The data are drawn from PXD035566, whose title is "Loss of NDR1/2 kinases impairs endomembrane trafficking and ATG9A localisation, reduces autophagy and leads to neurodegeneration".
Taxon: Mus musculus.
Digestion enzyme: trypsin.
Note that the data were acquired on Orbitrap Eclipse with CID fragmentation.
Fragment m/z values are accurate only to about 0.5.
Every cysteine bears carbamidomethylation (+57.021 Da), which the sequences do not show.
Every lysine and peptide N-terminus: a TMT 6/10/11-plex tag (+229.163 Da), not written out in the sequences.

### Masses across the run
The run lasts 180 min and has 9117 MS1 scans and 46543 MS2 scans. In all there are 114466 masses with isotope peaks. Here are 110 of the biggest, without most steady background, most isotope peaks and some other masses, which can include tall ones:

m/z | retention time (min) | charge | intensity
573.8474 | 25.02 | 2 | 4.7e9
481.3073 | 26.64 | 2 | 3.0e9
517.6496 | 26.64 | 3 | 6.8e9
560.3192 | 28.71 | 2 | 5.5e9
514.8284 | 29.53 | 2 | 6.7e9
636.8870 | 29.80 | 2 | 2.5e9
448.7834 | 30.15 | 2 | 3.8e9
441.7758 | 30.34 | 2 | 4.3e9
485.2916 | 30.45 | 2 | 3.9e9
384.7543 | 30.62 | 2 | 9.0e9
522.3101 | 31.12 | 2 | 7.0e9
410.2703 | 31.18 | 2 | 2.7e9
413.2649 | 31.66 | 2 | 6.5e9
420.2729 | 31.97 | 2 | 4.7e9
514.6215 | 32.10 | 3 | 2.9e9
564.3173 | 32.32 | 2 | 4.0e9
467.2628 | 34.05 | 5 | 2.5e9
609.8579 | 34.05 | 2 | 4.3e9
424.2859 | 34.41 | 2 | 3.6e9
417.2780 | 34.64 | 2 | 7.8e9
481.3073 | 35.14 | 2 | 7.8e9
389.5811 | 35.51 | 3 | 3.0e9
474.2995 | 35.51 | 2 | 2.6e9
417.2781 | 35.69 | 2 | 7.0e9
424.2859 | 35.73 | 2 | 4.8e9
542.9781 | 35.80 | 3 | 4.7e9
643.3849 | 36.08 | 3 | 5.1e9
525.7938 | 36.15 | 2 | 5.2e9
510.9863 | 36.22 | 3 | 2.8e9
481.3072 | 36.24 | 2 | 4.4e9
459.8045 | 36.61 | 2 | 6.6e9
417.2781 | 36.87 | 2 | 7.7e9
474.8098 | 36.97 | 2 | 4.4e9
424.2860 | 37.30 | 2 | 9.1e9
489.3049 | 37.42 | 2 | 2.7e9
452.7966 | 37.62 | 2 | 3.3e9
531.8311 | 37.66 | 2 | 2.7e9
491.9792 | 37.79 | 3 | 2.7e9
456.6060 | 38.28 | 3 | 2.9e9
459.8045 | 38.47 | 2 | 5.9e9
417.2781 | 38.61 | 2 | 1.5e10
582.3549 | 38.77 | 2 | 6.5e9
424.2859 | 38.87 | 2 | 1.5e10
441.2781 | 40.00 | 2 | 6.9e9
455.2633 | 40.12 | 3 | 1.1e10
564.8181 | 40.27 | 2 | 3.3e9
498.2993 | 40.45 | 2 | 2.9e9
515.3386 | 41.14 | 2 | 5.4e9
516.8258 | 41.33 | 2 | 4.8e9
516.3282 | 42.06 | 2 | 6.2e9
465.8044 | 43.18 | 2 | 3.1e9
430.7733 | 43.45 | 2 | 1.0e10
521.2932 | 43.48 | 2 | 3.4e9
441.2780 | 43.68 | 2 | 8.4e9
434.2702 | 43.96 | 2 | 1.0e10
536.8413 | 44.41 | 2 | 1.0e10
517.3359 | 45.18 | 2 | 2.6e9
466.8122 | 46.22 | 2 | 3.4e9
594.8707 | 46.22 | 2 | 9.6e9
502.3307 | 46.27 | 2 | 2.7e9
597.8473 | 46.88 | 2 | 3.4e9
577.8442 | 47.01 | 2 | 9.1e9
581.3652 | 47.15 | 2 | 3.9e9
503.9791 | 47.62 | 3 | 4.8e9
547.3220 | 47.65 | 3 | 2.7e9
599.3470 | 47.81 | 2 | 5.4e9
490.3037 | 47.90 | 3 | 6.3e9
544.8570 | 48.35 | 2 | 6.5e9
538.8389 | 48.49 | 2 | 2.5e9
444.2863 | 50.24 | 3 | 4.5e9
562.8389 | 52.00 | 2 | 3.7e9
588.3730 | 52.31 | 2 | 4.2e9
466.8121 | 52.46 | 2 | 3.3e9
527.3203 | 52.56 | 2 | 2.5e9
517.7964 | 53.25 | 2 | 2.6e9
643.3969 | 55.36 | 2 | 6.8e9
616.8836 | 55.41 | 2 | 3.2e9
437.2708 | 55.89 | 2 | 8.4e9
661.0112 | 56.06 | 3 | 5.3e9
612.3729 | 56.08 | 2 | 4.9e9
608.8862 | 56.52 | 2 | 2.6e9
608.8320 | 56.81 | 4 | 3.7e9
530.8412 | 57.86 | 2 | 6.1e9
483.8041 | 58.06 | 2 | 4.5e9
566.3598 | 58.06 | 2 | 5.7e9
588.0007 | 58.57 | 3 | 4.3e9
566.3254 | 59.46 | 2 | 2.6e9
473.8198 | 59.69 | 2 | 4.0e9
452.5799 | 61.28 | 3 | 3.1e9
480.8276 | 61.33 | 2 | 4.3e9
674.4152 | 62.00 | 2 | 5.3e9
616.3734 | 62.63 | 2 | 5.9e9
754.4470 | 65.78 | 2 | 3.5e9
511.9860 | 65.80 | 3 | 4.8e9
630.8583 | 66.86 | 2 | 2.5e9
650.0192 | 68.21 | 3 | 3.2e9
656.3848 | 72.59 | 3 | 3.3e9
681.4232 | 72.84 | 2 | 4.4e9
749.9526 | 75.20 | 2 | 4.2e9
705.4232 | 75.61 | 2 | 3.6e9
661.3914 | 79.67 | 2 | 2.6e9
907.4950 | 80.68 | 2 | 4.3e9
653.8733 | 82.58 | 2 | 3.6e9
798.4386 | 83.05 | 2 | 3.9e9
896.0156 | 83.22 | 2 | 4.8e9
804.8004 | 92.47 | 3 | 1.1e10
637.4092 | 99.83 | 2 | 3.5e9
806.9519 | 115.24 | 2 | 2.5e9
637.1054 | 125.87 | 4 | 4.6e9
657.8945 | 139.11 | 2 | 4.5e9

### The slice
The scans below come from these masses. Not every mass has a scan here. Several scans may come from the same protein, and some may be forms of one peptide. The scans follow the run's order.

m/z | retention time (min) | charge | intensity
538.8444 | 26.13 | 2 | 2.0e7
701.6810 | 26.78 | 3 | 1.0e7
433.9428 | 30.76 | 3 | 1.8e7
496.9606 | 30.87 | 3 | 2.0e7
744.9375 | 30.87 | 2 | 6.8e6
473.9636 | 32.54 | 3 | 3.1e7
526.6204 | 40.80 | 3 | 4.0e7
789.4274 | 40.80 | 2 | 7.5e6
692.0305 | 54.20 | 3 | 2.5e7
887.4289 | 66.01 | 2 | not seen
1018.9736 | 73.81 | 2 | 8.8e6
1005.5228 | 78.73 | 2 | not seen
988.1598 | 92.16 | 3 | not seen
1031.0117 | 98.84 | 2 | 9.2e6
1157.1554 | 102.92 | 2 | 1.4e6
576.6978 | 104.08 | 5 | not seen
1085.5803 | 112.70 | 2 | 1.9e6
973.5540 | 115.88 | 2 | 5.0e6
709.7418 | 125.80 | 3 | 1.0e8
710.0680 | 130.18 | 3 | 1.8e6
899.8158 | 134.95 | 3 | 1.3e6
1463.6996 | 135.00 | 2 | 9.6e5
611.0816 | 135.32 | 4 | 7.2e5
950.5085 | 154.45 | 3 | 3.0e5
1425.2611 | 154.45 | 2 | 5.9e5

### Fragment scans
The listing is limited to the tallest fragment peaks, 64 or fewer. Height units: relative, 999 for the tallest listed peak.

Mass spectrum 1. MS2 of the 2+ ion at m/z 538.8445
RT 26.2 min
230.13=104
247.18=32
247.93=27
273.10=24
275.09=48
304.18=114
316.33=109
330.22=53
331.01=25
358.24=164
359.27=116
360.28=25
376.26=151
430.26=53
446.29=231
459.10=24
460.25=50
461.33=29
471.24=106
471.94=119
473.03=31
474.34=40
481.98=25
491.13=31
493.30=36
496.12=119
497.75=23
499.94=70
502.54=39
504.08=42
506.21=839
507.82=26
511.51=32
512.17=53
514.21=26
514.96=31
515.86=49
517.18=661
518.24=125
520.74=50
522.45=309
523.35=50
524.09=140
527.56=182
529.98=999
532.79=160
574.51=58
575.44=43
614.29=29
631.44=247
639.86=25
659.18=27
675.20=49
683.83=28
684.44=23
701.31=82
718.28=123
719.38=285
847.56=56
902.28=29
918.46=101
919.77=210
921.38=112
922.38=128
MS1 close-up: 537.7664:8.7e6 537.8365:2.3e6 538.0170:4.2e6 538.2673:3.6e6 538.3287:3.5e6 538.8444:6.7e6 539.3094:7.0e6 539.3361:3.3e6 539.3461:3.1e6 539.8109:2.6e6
Assignments: none
Call: no peptide assigned

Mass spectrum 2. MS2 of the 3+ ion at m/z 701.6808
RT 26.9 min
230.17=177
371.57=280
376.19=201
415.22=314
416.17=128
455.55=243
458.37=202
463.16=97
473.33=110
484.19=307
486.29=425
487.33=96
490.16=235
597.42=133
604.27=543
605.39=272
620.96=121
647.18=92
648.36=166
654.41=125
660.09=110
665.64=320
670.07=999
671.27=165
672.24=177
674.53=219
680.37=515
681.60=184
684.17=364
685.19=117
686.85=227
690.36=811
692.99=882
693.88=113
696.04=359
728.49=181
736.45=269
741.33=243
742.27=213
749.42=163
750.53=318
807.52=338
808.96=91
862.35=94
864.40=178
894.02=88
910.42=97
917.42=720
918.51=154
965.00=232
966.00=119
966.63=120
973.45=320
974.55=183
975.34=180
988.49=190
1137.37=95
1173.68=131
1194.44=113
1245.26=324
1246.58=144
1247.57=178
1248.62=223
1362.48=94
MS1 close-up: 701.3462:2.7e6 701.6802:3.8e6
Assignments: 376.19 = y1 +K; 490.16 = y2 +N; 604.27 = y3 +N; 741.33 = y4 +H; 966.63 = y7 +GPA; 484.19 = y7++; 486.29 = y11+++; 808.96 = y12++ +C; 894.02 = y14++ +VA; 647.18 = b4; 862.35 = b6 +TN; 1137.37 = b8 +CN(+0.98); 1194.44 = b9 +G; 1362.48 = b11 +PA; 750.53 = b12++ +H; 807.52 = b13++ +N; 864.40 = b14++ +N; 696.04 = precursor-H2O+++; 605.39 = y3 13C
Call: SVACTNCN(+0.98)GPAHNNK
Conf.: good, 85%
Lower-ranked matches: something unlisted - speculative, 15%

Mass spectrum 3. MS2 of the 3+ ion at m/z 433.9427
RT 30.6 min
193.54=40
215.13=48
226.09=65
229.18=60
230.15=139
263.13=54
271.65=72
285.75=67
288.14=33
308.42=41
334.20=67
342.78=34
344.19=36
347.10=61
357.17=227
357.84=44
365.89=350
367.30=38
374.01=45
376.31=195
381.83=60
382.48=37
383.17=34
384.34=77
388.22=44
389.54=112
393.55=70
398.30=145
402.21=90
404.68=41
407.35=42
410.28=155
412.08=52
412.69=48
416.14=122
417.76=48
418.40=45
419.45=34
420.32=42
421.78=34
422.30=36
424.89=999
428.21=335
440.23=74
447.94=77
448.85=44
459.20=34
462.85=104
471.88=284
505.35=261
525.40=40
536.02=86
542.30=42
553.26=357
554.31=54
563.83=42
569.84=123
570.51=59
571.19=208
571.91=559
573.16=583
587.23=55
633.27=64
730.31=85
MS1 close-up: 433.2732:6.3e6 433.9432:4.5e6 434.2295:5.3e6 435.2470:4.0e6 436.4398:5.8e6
Assignments: 376.31 = y1 +K; 505.35 = y2 +E; 730.31 = y4 +PQ; 365.89 = y4++; 570.51 = b3 +RAI; 398.30 = b5++ +PQ; 462.85 = b6++ +E; 389.54 = b5-H2O++; 428.21 = precursor-H2O+++
Call: RAIPQEK
Conf.: fair, 80%
Lower-ranked matches: something unlisted - speculative, 20%

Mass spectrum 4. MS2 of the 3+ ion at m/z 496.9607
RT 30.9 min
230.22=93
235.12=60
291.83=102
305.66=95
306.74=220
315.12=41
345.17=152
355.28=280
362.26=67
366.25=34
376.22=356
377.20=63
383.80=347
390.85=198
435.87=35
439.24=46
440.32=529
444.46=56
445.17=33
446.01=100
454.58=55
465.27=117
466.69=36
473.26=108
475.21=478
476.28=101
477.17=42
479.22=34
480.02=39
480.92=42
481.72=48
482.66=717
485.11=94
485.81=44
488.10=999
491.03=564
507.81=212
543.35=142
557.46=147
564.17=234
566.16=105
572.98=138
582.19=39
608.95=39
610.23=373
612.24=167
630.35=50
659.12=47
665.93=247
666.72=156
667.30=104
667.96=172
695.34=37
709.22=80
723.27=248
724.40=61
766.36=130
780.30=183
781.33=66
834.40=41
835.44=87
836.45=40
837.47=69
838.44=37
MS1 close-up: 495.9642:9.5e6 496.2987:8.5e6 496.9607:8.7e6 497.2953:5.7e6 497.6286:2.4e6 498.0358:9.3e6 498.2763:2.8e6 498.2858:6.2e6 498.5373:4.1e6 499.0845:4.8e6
Assignments: 376.22 = y1 +K; 475.21 = y2 +V; 612.24 = y3 +H; 306.74 = y3++; 709.22 = y4 +P; 355.28 = y4++; 766.36 = y5 +G; 383.80 = y5++; 440.32 = y6++ +L; 572.98 = y8++ +QH; 345.17 = b1 +D; 473.26 = b2 +Q; 610.23 = b3 +H; 305.66 = b3++; 723.27 = b4 +L; 362.26 = b4++; 780.30 = b5 +G; 390.85 = b5++; 439.24 = b6++ +P; 507.81 = b7++ +H; 557.46 = b8++ +V; 445.17 = a2; 582.19 = a3; 491.03 = precursor-H2O+++; 377.20 = y1 13C; 476.28 = y2 13C; 724.40 = b4 13C; 781.33 = b5 13C
Call: DQHLGPHVK
Conf.: firm, 99%

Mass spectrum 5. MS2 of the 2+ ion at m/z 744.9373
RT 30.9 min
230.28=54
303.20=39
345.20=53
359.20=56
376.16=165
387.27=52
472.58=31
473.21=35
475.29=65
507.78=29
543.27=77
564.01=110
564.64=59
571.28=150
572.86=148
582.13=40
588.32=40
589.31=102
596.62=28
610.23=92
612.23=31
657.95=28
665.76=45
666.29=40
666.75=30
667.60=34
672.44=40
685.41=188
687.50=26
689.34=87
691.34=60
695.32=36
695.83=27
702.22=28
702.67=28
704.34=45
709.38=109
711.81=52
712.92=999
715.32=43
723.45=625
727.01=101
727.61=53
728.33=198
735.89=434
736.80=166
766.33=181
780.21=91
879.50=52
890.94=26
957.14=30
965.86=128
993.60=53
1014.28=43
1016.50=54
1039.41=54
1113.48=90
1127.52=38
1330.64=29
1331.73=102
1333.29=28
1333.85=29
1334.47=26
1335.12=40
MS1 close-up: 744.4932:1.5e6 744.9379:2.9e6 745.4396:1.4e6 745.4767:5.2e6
Same neutral mass as scan 4, at another charge and at about the same time. The peaks in common include that scan's b4, b5, y1, y2, y3, y4, y5 and y8++.
Assignments: 376.16 = y1 +K; 475.29 = y2 +V; 612.23 = y3 +H; 709.38 = y4 +P; 766.33 = y5 +G; 879.50 = y6 +L; 1016.50 = y7 +H; 572.86 = y8++ +Q; 345.20 = b1 +D; 473.21 = b2 +Q; 610.23 = b3 +H; 723.45 = b4 +L; 780.21 = b5 +G; 1113.48 = b8 +PHV; 359.20 = y1-NH3; 691.34 = y4-H2O; 1127.52 = y8-NH3; 695.32 = a4; 735.89 = precursor-H2O++
Call: DQHLGPHVK
Conf.: firm, 99%

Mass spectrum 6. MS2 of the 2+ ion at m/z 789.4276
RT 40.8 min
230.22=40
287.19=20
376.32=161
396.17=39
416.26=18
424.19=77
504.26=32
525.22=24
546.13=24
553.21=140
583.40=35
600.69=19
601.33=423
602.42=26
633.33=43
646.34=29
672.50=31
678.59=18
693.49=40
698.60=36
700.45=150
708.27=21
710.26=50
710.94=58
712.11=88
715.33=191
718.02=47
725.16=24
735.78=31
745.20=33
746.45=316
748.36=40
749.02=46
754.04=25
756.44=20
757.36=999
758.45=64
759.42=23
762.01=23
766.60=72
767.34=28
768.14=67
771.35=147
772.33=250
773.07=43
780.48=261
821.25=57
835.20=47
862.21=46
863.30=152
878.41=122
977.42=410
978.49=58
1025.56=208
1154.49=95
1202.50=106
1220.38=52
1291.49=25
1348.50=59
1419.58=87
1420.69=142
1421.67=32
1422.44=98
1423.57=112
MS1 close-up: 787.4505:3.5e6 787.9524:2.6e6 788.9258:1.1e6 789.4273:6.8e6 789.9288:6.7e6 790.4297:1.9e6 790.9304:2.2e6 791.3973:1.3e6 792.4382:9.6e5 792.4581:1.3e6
Assignments: 376.32 = y1 +K; 504.26 = y2 +Q; 601.33 = y3 +P; 715.33 = y4 +N; 878.41 = y5 +Y; 1025.56 = y6 +F; 1154.49 = y7 +E; 1291.49 = y8 +H; 646.34 = y8++; 287.19 = b1 +G; 424.19 = b2 +H; 553.21 = b3 +E; 700.45 = b4 +F; 863.30 = b5 +Y; 977.42 = b6 +N; 1202.50 = b8 +PQ; 583.40 = y3-H2O; 396.17 = a2; 525.22 = a3; 780.48 = precursor-H2O++; 602.42 = y3 13C; 978.49 = b6 13C
Call: GHEFYNPQK
Conf.: firm, 99%

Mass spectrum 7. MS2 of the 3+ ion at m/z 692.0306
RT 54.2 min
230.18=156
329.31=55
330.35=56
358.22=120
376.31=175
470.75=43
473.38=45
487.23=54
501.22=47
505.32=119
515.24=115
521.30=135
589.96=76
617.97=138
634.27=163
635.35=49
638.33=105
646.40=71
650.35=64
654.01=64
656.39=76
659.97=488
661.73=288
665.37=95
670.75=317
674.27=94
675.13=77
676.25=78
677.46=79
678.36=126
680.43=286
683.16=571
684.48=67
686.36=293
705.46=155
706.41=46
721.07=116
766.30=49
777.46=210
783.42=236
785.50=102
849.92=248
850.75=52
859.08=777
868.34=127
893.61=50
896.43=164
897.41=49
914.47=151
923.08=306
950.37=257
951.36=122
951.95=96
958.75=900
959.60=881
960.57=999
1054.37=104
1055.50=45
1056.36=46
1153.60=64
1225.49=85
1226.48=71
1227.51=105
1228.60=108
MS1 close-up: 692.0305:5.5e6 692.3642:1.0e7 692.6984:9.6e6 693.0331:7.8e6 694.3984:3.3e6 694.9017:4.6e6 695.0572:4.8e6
Assignments: 376.31 = y1 +K; 505.32 = y2 +E; 634.27 = y3 +E; 589.96 = y7++; 646.40 = y8++ +L; 777.46 = y10++ +YV; 859.08 = y11++ +Y; 358.22 = b1 +Q; 521.30 = b2 +Y; 684.48 = b3 +Y; 783.42 = b4 +V; 896.43 = b5 +L; 721.07 = b9++; 785.50 = b10++ +E; 487.23 = y2-H2O; 766.30 = b4-NH3; 1153.60 = b7-NH3; 330.35 = a1; 656.39 = a3; 849.92 = b11++ or y11-H2O++; 686.36 = precursor-H2O+++; 635.35 = y3 13C; 897.41 = b5 13C
Call: QYYVLCNNREEK
Conf.: firm, 99%

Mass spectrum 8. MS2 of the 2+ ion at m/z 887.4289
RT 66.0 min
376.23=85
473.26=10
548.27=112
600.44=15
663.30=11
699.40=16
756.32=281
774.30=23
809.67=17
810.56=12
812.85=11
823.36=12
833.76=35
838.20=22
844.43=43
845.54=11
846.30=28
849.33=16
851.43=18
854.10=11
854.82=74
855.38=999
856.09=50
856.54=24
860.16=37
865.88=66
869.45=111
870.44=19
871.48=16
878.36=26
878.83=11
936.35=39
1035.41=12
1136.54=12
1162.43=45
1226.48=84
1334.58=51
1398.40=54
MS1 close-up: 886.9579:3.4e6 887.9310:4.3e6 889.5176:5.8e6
Assignments: 376.23 = y1 +K; 548.27 = y3 +GD; 663.30 = y4 +D; 936.35 = y6 +SW; 838.20 = b5; 1226.48 = b8 +SWD; 1398.40 = b10 +GD; 878.36 = precursor-H2O++
Call: CM(+15.99)TTVSWDGDK
Conf.: good, 90%

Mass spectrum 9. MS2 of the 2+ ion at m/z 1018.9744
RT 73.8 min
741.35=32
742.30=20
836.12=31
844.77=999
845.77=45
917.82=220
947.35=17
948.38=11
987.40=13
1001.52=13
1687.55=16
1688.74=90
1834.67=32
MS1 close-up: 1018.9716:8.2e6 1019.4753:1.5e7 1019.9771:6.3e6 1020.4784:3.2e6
Assignments: none
Call: none found

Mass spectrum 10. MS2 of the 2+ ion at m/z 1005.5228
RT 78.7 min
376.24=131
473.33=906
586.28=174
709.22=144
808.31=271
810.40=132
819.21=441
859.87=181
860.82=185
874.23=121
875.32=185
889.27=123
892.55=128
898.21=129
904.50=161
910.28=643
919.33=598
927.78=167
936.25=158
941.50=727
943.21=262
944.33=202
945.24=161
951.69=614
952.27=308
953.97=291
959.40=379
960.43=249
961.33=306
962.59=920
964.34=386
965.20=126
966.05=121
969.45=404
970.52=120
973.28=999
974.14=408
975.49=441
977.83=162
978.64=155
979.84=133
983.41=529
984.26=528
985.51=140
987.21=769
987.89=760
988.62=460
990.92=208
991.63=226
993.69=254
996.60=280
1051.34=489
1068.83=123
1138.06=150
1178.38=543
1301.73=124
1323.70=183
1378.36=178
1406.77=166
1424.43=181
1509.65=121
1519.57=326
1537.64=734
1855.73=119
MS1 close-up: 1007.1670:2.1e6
Assignments: 376.24 = y1 +K; 473.33 = y2 +P; 586.28 = y3 +I; 959.40 = y7; 1301.73 = y10 +VQD; 709.22 = b3 +CW(+3.99)E; 808.31 = b4 +V; 936.25 = b5 +Q; 1051.34 = b6 +D; 1323.70 = b9 +SGQ; 1424.43 = b10 +T; 1537.64 = b11 +I; 919.33 = b5-NH3; 1519.57 = b11-H2O; 1509.65 = a11; 996.60 = precursor-H2O++; 960.43 = y7 13C
Call: CW(+3.99)EVQDSGQTIPK
Conf.: good, 90%

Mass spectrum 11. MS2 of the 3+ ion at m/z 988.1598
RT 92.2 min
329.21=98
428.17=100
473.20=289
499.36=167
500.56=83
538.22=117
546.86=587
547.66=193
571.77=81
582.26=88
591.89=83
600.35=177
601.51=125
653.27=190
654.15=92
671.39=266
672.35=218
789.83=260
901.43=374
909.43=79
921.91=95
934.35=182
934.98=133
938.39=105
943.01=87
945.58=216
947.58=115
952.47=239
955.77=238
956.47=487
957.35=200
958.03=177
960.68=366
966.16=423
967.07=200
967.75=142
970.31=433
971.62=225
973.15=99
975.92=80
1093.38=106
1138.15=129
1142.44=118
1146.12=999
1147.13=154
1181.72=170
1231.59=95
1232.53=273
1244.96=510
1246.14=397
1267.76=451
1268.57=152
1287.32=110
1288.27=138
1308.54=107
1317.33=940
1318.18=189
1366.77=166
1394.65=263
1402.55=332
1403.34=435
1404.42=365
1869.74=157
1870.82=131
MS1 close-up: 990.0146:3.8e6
Assignments: 473.20 = y4; 546.86 = y9++; 789.83 = y13++; 1231.59 = y22++; 329.21 = b1 +V; 428.17 = b2 +V; 499.36 = b3 +A; 600.35 = b4 +T; 671.39 = b5 +A; 934.98 = b16++; 1244.96 = b21++; 1308.54 = b22++ +Q; 901.43 = y15-H2O++; 582.26 = b4-H2O
Call: VVATAPGCGVIECIPDCTSRDQLGR selected as M+2
Conf.: fair, 80%
Lower-ranked matches: VVATAPGCGVIECIPDCTSRDQ(+0.98)LGR selected as M+1 - speculative, 10%
Deamidation and a 13C precursor both add about 1 Da.

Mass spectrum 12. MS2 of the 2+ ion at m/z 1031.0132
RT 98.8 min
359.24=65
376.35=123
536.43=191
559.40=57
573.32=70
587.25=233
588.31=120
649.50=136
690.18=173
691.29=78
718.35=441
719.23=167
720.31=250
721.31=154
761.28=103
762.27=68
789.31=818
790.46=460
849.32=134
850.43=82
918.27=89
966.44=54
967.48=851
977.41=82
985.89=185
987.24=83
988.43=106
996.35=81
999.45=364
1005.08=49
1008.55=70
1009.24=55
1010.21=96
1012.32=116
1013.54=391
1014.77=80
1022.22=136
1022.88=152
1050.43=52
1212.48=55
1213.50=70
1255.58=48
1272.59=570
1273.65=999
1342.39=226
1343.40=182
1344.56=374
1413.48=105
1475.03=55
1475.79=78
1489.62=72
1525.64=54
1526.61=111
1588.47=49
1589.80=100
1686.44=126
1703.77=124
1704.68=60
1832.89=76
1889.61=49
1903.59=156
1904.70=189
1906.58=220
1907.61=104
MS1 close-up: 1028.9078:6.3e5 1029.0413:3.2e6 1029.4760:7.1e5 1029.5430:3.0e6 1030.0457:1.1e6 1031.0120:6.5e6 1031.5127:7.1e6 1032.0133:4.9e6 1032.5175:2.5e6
Assignments: 376.35 = y1 +K; 536.43 = y2 +C; 649.50 = y3 +L; 720.31 = y4 +A; 849.32 = y5 +E; 1012.32 = y6 +Y; 1272.59 = y8 +PY; 1588.47 = y11 +NMA; 587.25 = b3 +ENN; 718.35 = b4 +M; 789.31 = b5 +A; 1212.48 = b8 +PYY; 1525.64 = b11 +EAL; 1255.58 = y8-NH3; 559.40 = a3; 690.18 = a4; 761.28 = a5; 1022.22 = precursor-H2O++; 1022.88 = precursor-NH3++; 588.31 = b3 13C; 719.23 = b4 13C; 790.46 = b5 13C; 850.43 = y5 13C
Call: ENNMAPYYEALCK
Conf.: firm, 99%

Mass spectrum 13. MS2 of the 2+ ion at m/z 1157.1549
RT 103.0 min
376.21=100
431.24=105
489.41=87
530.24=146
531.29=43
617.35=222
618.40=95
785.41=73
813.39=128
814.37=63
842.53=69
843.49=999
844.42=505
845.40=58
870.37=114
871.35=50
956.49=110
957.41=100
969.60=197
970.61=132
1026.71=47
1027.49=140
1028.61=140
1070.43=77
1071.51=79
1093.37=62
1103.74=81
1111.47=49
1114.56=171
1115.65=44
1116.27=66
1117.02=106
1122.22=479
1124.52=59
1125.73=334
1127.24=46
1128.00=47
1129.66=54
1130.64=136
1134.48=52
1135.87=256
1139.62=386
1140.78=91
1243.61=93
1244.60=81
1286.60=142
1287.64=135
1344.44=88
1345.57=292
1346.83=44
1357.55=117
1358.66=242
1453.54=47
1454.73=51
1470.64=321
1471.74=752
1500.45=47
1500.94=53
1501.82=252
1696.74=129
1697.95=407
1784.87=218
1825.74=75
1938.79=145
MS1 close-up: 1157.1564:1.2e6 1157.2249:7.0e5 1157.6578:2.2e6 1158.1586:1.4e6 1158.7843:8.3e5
Assignments: 376.21 = y1 +K; 489.41 = y2 +L; 843.49 = y5 +PQE; 956.49 = y6 +L; 1027.49 = y7 +A; 1243.61 = y9 +SE; 1344.44 = y10 +T; 1500.94 = y12 +GV; 1696.74 = y14 +PV; 431.24 = b2 +NS; 530.24 = b3 +V; 617.35 = b4 +S; 813.39 = b6 +PV; 870.37 = b7 +G; 969.60 = b8 +V; 1070.43 = b9 +T; 1286.60 = b11 +SE; 1357.55 = b12 +A; 1470.64 = b13 +L; 1453.54 = b13-NH3; 785.41 = a6; 842.53 = a7; 1129.66 = a10; 1139.62 = b10-H2O or y8-NH3; 531.29 = b3 13C; 814.37 = b6 13C; 844.42 = y5 13C; 871.35 = b7 13C; 970.61 = b8 13C; 1244.60 = y9 13C; 1287.64 = b11 13C; 1454.73 = b13-NH3 13C
Call: NSVSPVGVTSEALPQELK
Conf.: firm, 99%

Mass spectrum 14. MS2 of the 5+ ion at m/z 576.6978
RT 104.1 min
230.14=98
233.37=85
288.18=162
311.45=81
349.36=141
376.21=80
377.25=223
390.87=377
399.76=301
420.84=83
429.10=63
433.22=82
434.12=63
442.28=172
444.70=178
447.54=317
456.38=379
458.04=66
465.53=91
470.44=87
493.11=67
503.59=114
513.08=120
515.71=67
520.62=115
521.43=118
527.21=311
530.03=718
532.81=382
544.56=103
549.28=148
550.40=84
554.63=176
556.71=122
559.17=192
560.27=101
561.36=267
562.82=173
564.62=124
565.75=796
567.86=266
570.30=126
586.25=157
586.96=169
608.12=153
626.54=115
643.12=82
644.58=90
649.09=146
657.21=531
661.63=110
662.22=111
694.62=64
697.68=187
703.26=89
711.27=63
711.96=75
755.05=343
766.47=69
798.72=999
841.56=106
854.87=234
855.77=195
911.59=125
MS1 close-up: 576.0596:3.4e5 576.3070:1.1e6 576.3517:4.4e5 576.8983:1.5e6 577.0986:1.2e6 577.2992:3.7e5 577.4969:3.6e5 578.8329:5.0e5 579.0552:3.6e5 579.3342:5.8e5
Assignments: 444.70 = y7++; 662.22 = y11++; 755.05 = y13++ +DA; 532.81 = y14+++ +S; 657.21 = y17+++ +FII; 530.03 = b7++; 643.12 = b9++ +II; 697.68 = b4 or y12++; 798.72 = b5 or y14++; 911.59 = b6 or y16++
Call: HSENTLFIISDAANLHEFHADLR
Conf.: firm, 99%

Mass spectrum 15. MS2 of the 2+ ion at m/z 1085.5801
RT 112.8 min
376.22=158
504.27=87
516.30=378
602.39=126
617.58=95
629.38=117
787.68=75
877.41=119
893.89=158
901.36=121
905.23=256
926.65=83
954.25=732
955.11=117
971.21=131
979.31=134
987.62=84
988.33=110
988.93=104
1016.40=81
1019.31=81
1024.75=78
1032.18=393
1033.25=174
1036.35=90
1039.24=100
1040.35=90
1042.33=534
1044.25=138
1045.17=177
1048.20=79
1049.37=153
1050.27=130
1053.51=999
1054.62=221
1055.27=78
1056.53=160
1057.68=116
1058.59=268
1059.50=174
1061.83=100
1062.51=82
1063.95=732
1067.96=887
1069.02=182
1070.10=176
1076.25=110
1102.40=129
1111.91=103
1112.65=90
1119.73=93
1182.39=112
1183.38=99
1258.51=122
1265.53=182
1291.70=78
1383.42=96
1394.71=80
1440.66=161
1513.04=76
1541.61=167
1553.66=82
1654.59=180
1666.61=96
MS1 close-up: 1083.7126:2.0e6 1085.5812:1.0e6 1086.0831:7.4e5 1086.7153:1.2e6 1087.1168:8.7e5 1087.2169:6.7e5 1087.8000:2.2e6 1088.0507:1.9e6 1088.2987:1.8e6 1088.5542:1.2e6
Assignments: 376.22 = y1 +K; 504.27 = y2 +Q; 787.68 = y5 +GLL; 901.36 = y6 +N; 988.33 = y7 +S; 1102.40 = y8 +N; 1265.53 = y9 +Y; 1394.71 = y10 +E; 1541.61 = y11 +F; 1654.59 = y12 +I; 516.30 = b3 +GND; 629.38 = b4 +I; 905.23 = b6 +FE; 1182.39 = b8 +YN; 1383.42 = b10 +SN; 1440.66 = b11 +G; 1553.66 = b12 +L; 1666.61 = b13 +L; 877.41 = a6; 1183.38 = b8 13C
Call: GNDIFEYNSNGLLQK
Conf.: firm, 99%

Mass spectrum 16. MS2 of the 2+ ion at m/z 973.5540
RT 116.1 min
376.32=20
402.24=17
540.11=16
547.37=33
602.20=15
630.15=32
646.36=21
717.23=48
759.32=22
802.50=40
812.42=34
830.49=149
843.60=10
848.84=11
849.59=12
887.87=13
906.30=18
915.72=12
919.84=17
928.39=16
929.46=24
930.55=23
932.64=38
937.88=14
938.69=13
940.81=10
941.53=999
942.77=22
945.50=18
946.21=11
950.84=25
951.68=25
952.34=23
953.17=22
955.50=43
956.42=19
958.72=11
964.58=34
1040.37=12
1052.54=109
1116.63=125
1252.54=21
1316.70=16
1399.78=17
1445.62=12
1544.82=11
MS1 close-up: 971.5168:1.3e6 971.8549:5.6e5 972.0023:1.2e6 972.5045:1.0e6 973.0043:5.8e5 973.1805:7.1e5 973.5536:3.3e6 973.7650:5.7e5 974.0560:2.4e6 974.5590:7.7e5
Assignments: 547.37 = y3 +GNK; 646.36 = y4 +V; 759.32 = y5 +L; 1116.63 = y8 +PIM(+15.99); 630.15 = b4; 717.23 = b5 +S; 830.49 = b6 +I; 1399.78 = b11; 812.42 = b6-H2O; 802.50 = a6; 964.58 = precursor-H2O++
Call: GDVESIPIM(+15.99)LVGNK
Conf.: firm, 99%

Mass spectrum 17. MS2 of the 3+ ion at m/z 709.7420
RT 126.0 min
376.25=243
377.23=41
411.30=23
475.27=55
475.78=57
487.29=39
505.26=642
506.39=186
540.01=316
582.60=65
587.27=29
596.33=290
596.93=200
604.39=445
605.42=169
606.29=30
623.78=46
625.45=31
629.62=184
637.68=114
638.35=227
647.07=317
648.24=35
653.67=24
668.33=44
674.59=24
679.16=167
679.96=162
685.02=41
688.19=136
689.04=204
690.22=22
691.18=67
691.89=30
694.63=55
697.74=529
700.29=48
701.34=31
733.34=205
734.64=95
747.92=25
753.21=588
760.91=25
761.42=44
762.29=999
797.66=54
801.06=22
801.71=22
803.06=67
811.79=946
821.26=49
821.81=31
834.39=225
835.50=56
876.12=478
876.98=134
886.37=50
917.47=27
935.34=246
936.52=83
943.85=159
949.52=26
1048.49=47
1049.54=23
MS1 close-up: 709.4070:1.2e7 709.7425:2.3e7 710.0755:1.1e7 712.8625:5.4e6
Assignments: none
Call: no reliable match

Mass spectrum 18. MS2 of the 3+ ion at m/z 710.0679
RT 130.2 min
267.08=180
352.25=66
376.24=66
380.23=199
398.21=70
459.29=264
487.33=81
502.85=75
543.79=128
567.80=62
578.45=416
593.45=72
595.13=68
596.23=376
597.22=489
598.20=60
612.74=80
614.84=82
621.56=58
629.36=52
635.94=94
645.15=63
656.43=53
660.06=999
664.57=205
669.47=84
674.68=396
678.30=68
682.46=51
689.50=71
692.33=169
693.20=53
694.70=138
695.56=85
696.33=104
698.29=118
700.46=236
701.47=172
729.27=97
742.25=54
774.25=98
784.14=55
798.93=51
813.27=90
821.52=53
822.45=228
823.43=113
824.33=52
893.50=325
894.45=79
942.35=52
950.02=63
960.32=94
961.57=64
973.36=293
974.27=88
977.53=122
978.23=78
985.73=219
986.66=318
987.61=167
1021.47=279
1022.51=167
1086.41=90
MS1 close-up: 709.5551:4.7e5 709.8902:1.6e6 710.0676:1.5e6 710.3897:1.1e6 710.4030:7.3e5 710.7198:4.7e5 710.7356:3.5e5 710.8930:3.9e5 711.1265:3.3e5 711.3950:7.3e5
Assignments: 660.06 = y6; 578.45 = y11++; 635.94 = y12++ +D; 700.46 = y13++ +E; 821.52 = y15++ +LE; 893.50 = y17++ +GS; 596.23 = y17+++; 487.33 = b3 +LGS; 729.27 = b5 +LE; 973.36 = b7 +ED; 1086.41 = b8 +L; 593.45 = b9++ +V; 977.53 = b17++; 459.29 = a3; 974.27 = b7 13C
Call: LGSLEEDLVLIGNTGGRR
Conf.: good, 90%

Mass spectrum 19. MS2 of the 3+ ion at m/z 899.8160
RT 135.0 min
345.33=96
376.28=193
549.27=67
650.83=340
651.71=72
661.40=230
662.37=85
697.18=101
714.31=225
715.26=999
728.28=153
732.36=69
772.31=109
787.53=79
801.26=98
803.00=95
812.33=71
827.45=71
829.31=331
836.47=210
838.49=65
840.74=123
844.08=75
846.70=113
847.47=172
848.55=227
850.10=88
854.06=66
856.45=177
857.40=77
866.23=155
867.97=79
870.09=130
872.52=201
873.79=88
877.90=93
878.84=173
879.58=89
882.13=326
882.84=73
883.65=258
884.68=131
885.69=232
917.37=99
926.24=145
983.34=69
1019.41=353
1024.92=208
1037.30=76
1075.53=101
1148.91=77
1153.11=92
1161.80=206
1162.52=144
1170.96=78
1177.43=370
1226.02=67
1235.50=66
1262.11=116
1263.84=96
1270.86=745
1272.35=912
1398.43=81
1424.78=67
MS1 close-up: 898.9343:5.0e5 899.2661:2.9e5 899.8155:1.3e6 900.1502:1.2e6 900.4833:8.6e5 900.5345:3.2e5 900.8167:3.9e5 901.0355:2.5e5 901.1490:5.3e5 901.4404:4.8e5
Assignments: 376.28 = y1 +K; 661.40 = y4 +GVE; 847.47 = y6 +GE; 650.83 = y10++; 715.26 = y11++ +E; 1024.92 = y17++; 1075.53 = y18++ +T; 1148.91 = y19++ +F; 1177.43 = y20++ +G; 345.33 = b1 +D; 549.27 = b3 +GF; 926.24 = b15++; 1019.41 = b17++ +GE; 1161.80 = b20++ +GVE; 838.49 = a6; 772.31 = y12++ or y5-H2O; 662.37 = y4 13C
Call: DGFTSESTTLEALLRGEGVEK
Conf.: firm, 99%

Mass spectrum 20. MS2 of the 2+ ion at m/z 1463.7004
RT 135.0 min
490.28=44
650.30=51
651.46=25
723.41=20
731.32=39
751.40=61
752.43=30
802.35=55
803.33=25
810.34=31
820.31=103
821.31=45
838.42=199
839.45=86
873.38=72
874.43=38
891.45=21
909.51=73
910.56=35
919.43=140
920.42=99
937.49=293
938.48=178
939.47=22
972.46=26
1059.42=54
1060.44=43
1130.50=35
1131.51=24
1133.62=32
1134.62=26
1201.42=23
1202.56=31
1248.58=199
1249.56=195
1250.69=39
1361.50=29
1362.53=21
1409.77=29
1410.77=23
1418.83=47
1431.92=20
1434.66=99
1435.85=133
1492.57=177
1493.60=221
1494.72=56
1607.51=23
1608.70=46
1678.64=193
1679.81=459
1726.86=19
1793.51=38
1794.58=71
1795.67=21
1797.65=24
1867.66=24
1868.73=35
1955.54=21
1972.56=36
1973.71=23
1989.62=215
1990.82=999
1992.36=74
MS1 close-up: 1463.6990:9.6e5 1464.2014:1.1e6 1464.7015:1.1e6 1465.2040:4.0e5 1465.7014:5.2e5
Assignments: 731.32 = y7; 802.35 = y8 +A; 873.38 = y9 +A; 972.46 = y10 +V; 1059.42 = y11 +S; 1130.50 = y12 +A; 1201.42 = y13 +A; 1361.50 = y14 +C; 1492.57 = y15 +M; 1678.64 = y17 +AD; 490.28 = b2 +FI; 650.30 = b3 +C; 751.40 = b4 +T; 838.42 = b5 +S; 937.49 = b6 +V; 1133.62 = b8 +PV; 1248.58 = b9 +D; 1434.66 = b11 +AD; 1867.66 = b15; 820.31 = b5-H2O; 919.43 = b6-H2O; 723.41 = a4; 810.34 = a5; 909.51 = a6; 651.46 = b3 13C; 752.43 = b4 13C; 803.33 = y8 13C; 839.45 = b5 13C; 874.43 = y9 13C; 920.42 = b6-H2O 13C; 938.48 = b6 13C; 1060.44 = y11 13C; 1131.51 = y12 13C; 1134.62 = b8 13C; 1249.56 = b9 13C; 1362.53 = y14 13C
Call: FICTSVPVDADMCAASVAAGGAEELR
Conf.: firm, 99%

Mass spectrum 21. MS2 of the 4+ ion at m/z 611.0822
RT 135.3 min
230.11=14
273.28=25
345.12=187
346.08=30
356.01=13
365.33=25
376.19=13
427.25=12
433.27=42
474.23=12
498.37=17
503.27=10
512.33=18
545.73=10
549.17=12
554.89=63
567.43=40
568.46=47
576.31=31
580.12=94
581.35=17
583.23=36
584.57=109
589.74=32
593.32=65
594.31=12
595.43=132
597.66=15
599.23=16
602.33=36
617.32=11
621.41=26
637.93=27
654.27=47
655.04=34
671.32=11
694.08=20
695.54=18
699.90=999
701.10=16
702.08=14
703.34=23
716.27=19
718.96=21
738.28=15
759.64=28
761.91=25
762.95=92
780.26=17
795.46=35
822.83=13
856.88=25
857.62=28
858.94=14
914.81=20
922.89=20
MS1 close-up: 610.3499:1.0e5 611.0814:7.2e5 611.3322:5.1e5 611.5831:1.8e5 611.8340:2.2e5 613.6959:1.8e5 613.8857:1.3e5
Assignments: 433.27 = y2 +GK; 580.12 = y3 +F; 589.74 = y8++; 654.27 = y9++ +E; 718.96 = y10++ +E; 856.88 = y12++ +YL; 699.90 = y15+++ +IRD; 345.12 = b1 +D; 365.33 = b4++ +IRD
Call: DIRDYLEERLEAEFGK
Conf.: firm, 99%

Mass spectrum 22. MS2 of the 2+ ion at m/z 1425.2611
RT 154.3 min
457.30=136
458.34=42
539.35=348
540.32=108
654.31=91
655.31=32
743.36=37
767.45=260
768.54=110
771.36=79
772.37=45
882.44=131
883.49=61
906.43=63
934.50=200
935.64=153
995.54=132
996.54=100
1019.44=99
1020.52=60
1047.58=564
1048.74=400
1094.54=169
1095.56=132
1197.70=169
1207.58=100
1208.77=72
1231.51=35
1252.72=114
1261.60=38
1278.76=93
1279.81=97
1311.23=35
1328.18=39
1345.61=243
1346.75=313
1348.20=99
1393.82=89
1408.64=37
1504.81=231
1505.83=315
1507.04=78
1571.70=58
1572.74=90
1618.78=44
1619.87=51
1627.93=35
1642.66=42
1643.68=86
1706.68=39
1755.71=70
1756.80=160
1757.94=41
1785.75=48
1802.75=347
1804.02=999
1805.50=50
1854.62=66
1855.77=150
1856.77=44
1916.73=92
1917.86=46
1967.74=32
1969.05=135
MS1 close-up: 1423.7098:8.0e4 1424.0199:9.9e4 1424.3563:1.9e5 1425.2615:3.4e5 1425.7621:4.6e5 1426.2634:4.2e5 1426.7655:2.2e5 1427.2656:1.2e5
Assignments: 539.35 = y2 +YK; 654.31 = y3 +D; 767.45 = y4 +I; 882.44 = y5 +D; 995.54 = y6 +L; 1094.54 = y7 +V; 1207.58 = y8 +I; 1278.76 = y9 +A; 1504.81 = y11 +PE; 1618.78 = y12 +N; 1802.75 = y14 +PS; 457.30 = b2 +VQ; 771.36 = b5 +PGC; 934.50 = b6 +Y; 1047.58 = b7 +L; 1231.51 = b9 +PS; 1345.61 = b10 +N; 1571.70 = b12 +PE; 1642.66 = b13 +A; 743.36 = a5; 906.43 = a6; 1019.44 = a7; 458.34 = b2 13C; 540.32 = y2 13C; 655.31 = y3 13C; 768.54 = y4 13C; 772.37 = b5 13C; 883.49 = y5 13C; 935.64 = b6 13C; 996.54 = y6 13C; 1048.74 = b7 13C; 1095.56 = y7 13C; 1208.77 = y8 13C; 1619.87 = y12 13C
Call: VQPGCYLPSNPEAIVLDIDYK
Conf.: firm, 99%

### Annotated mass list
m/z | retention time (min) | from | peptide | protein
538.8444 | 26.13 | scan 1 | unknown | -
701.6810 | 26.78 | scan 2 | SVACTNCN(+0.98)GPAHNNK | Tenm1
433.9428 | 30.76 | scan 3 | RAIPQEK (uncertain) | -
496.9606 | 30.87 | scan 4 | DQHLGPHVK | Rimbp2
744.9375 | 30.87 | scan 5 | DQHLGPHVK | Rimbp2
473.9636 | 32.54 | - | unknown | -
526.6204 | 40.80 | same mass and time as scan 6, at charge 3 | GHEFYNPQK | Rae1
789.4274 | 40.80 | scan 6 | GHEFYNPQK | Rae1
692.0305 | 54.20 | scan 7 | QYYVLCNNREEK | Ddx19a
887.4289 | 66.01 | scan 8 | CM(+15.99)TTVSWDGDK | Rbp1
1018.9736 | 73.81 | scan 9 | unknown | -
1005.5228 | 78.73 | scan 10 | CW(+3.99)EVQDSGQTIPK | Rae1
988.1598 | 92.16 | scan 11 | VVATAPGCGVIECIPDCTSRDQLGR selected as M+2 (uncertain) | Pi4ka
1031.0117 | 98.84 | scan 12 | ENNMAPYYEALCK | Psmd6
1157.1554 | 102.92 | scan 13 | NSVSPVGVTSEALPQELK | Lmo7
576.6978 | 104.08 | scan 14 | HSENTLFIISDAANLHEFHADLR | Nisch
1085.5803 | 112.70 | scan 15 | GNDIFEYNSNGLLQK | Tenm1
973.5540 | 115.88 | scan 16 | GDVESIPIM(+15.99)LVGNK | Diras2
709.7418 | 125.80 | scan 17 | unknown | -
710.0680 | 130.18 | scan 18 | LGSLEEDLVLIGNTGGRR | Tenm1
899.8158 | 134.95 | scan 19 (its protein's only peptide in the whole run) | DGFTSESTTLEALLRGEGVEK | Dpf3 (rests on one peptide)
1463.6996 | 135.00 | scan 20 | FICTSVPVDADMCAASVAAGGAEELR | Nptx1
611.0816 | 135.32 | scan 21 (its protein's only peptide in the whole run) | DIRDYLEERLEAEFGK | Scly (rests on one peptide)
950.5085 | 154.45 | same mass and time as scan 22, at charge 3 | VQPGCYLPSNPEAIVLDIDYK | Pi4ka
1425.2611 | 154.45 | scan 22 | VQPGCYLPSNPEAIVLDIDYK | Pi4ka

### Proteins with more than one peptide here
- Scans 2, 15 and 18: 3 peptides of Teneurin-1 (Tenm1, Q9WTS4). These scans cover residues 1178-1192, 2228-2242 and 2584-2601 of its 2731 residues.
- Scans 6 and 10: 2 peptides of mRNA export factor (Rae1, Q8C570). These scans cover residues 68-80 and 341-349 of its 368 residues.
- Scans 11 and 22: 2 peptides of Phosphatidylinositol 4-kinase alpha (Pi4ka, E9Q3L2). These scans cover residues 1773-1793 and 1889-1913 of its 2105 residues.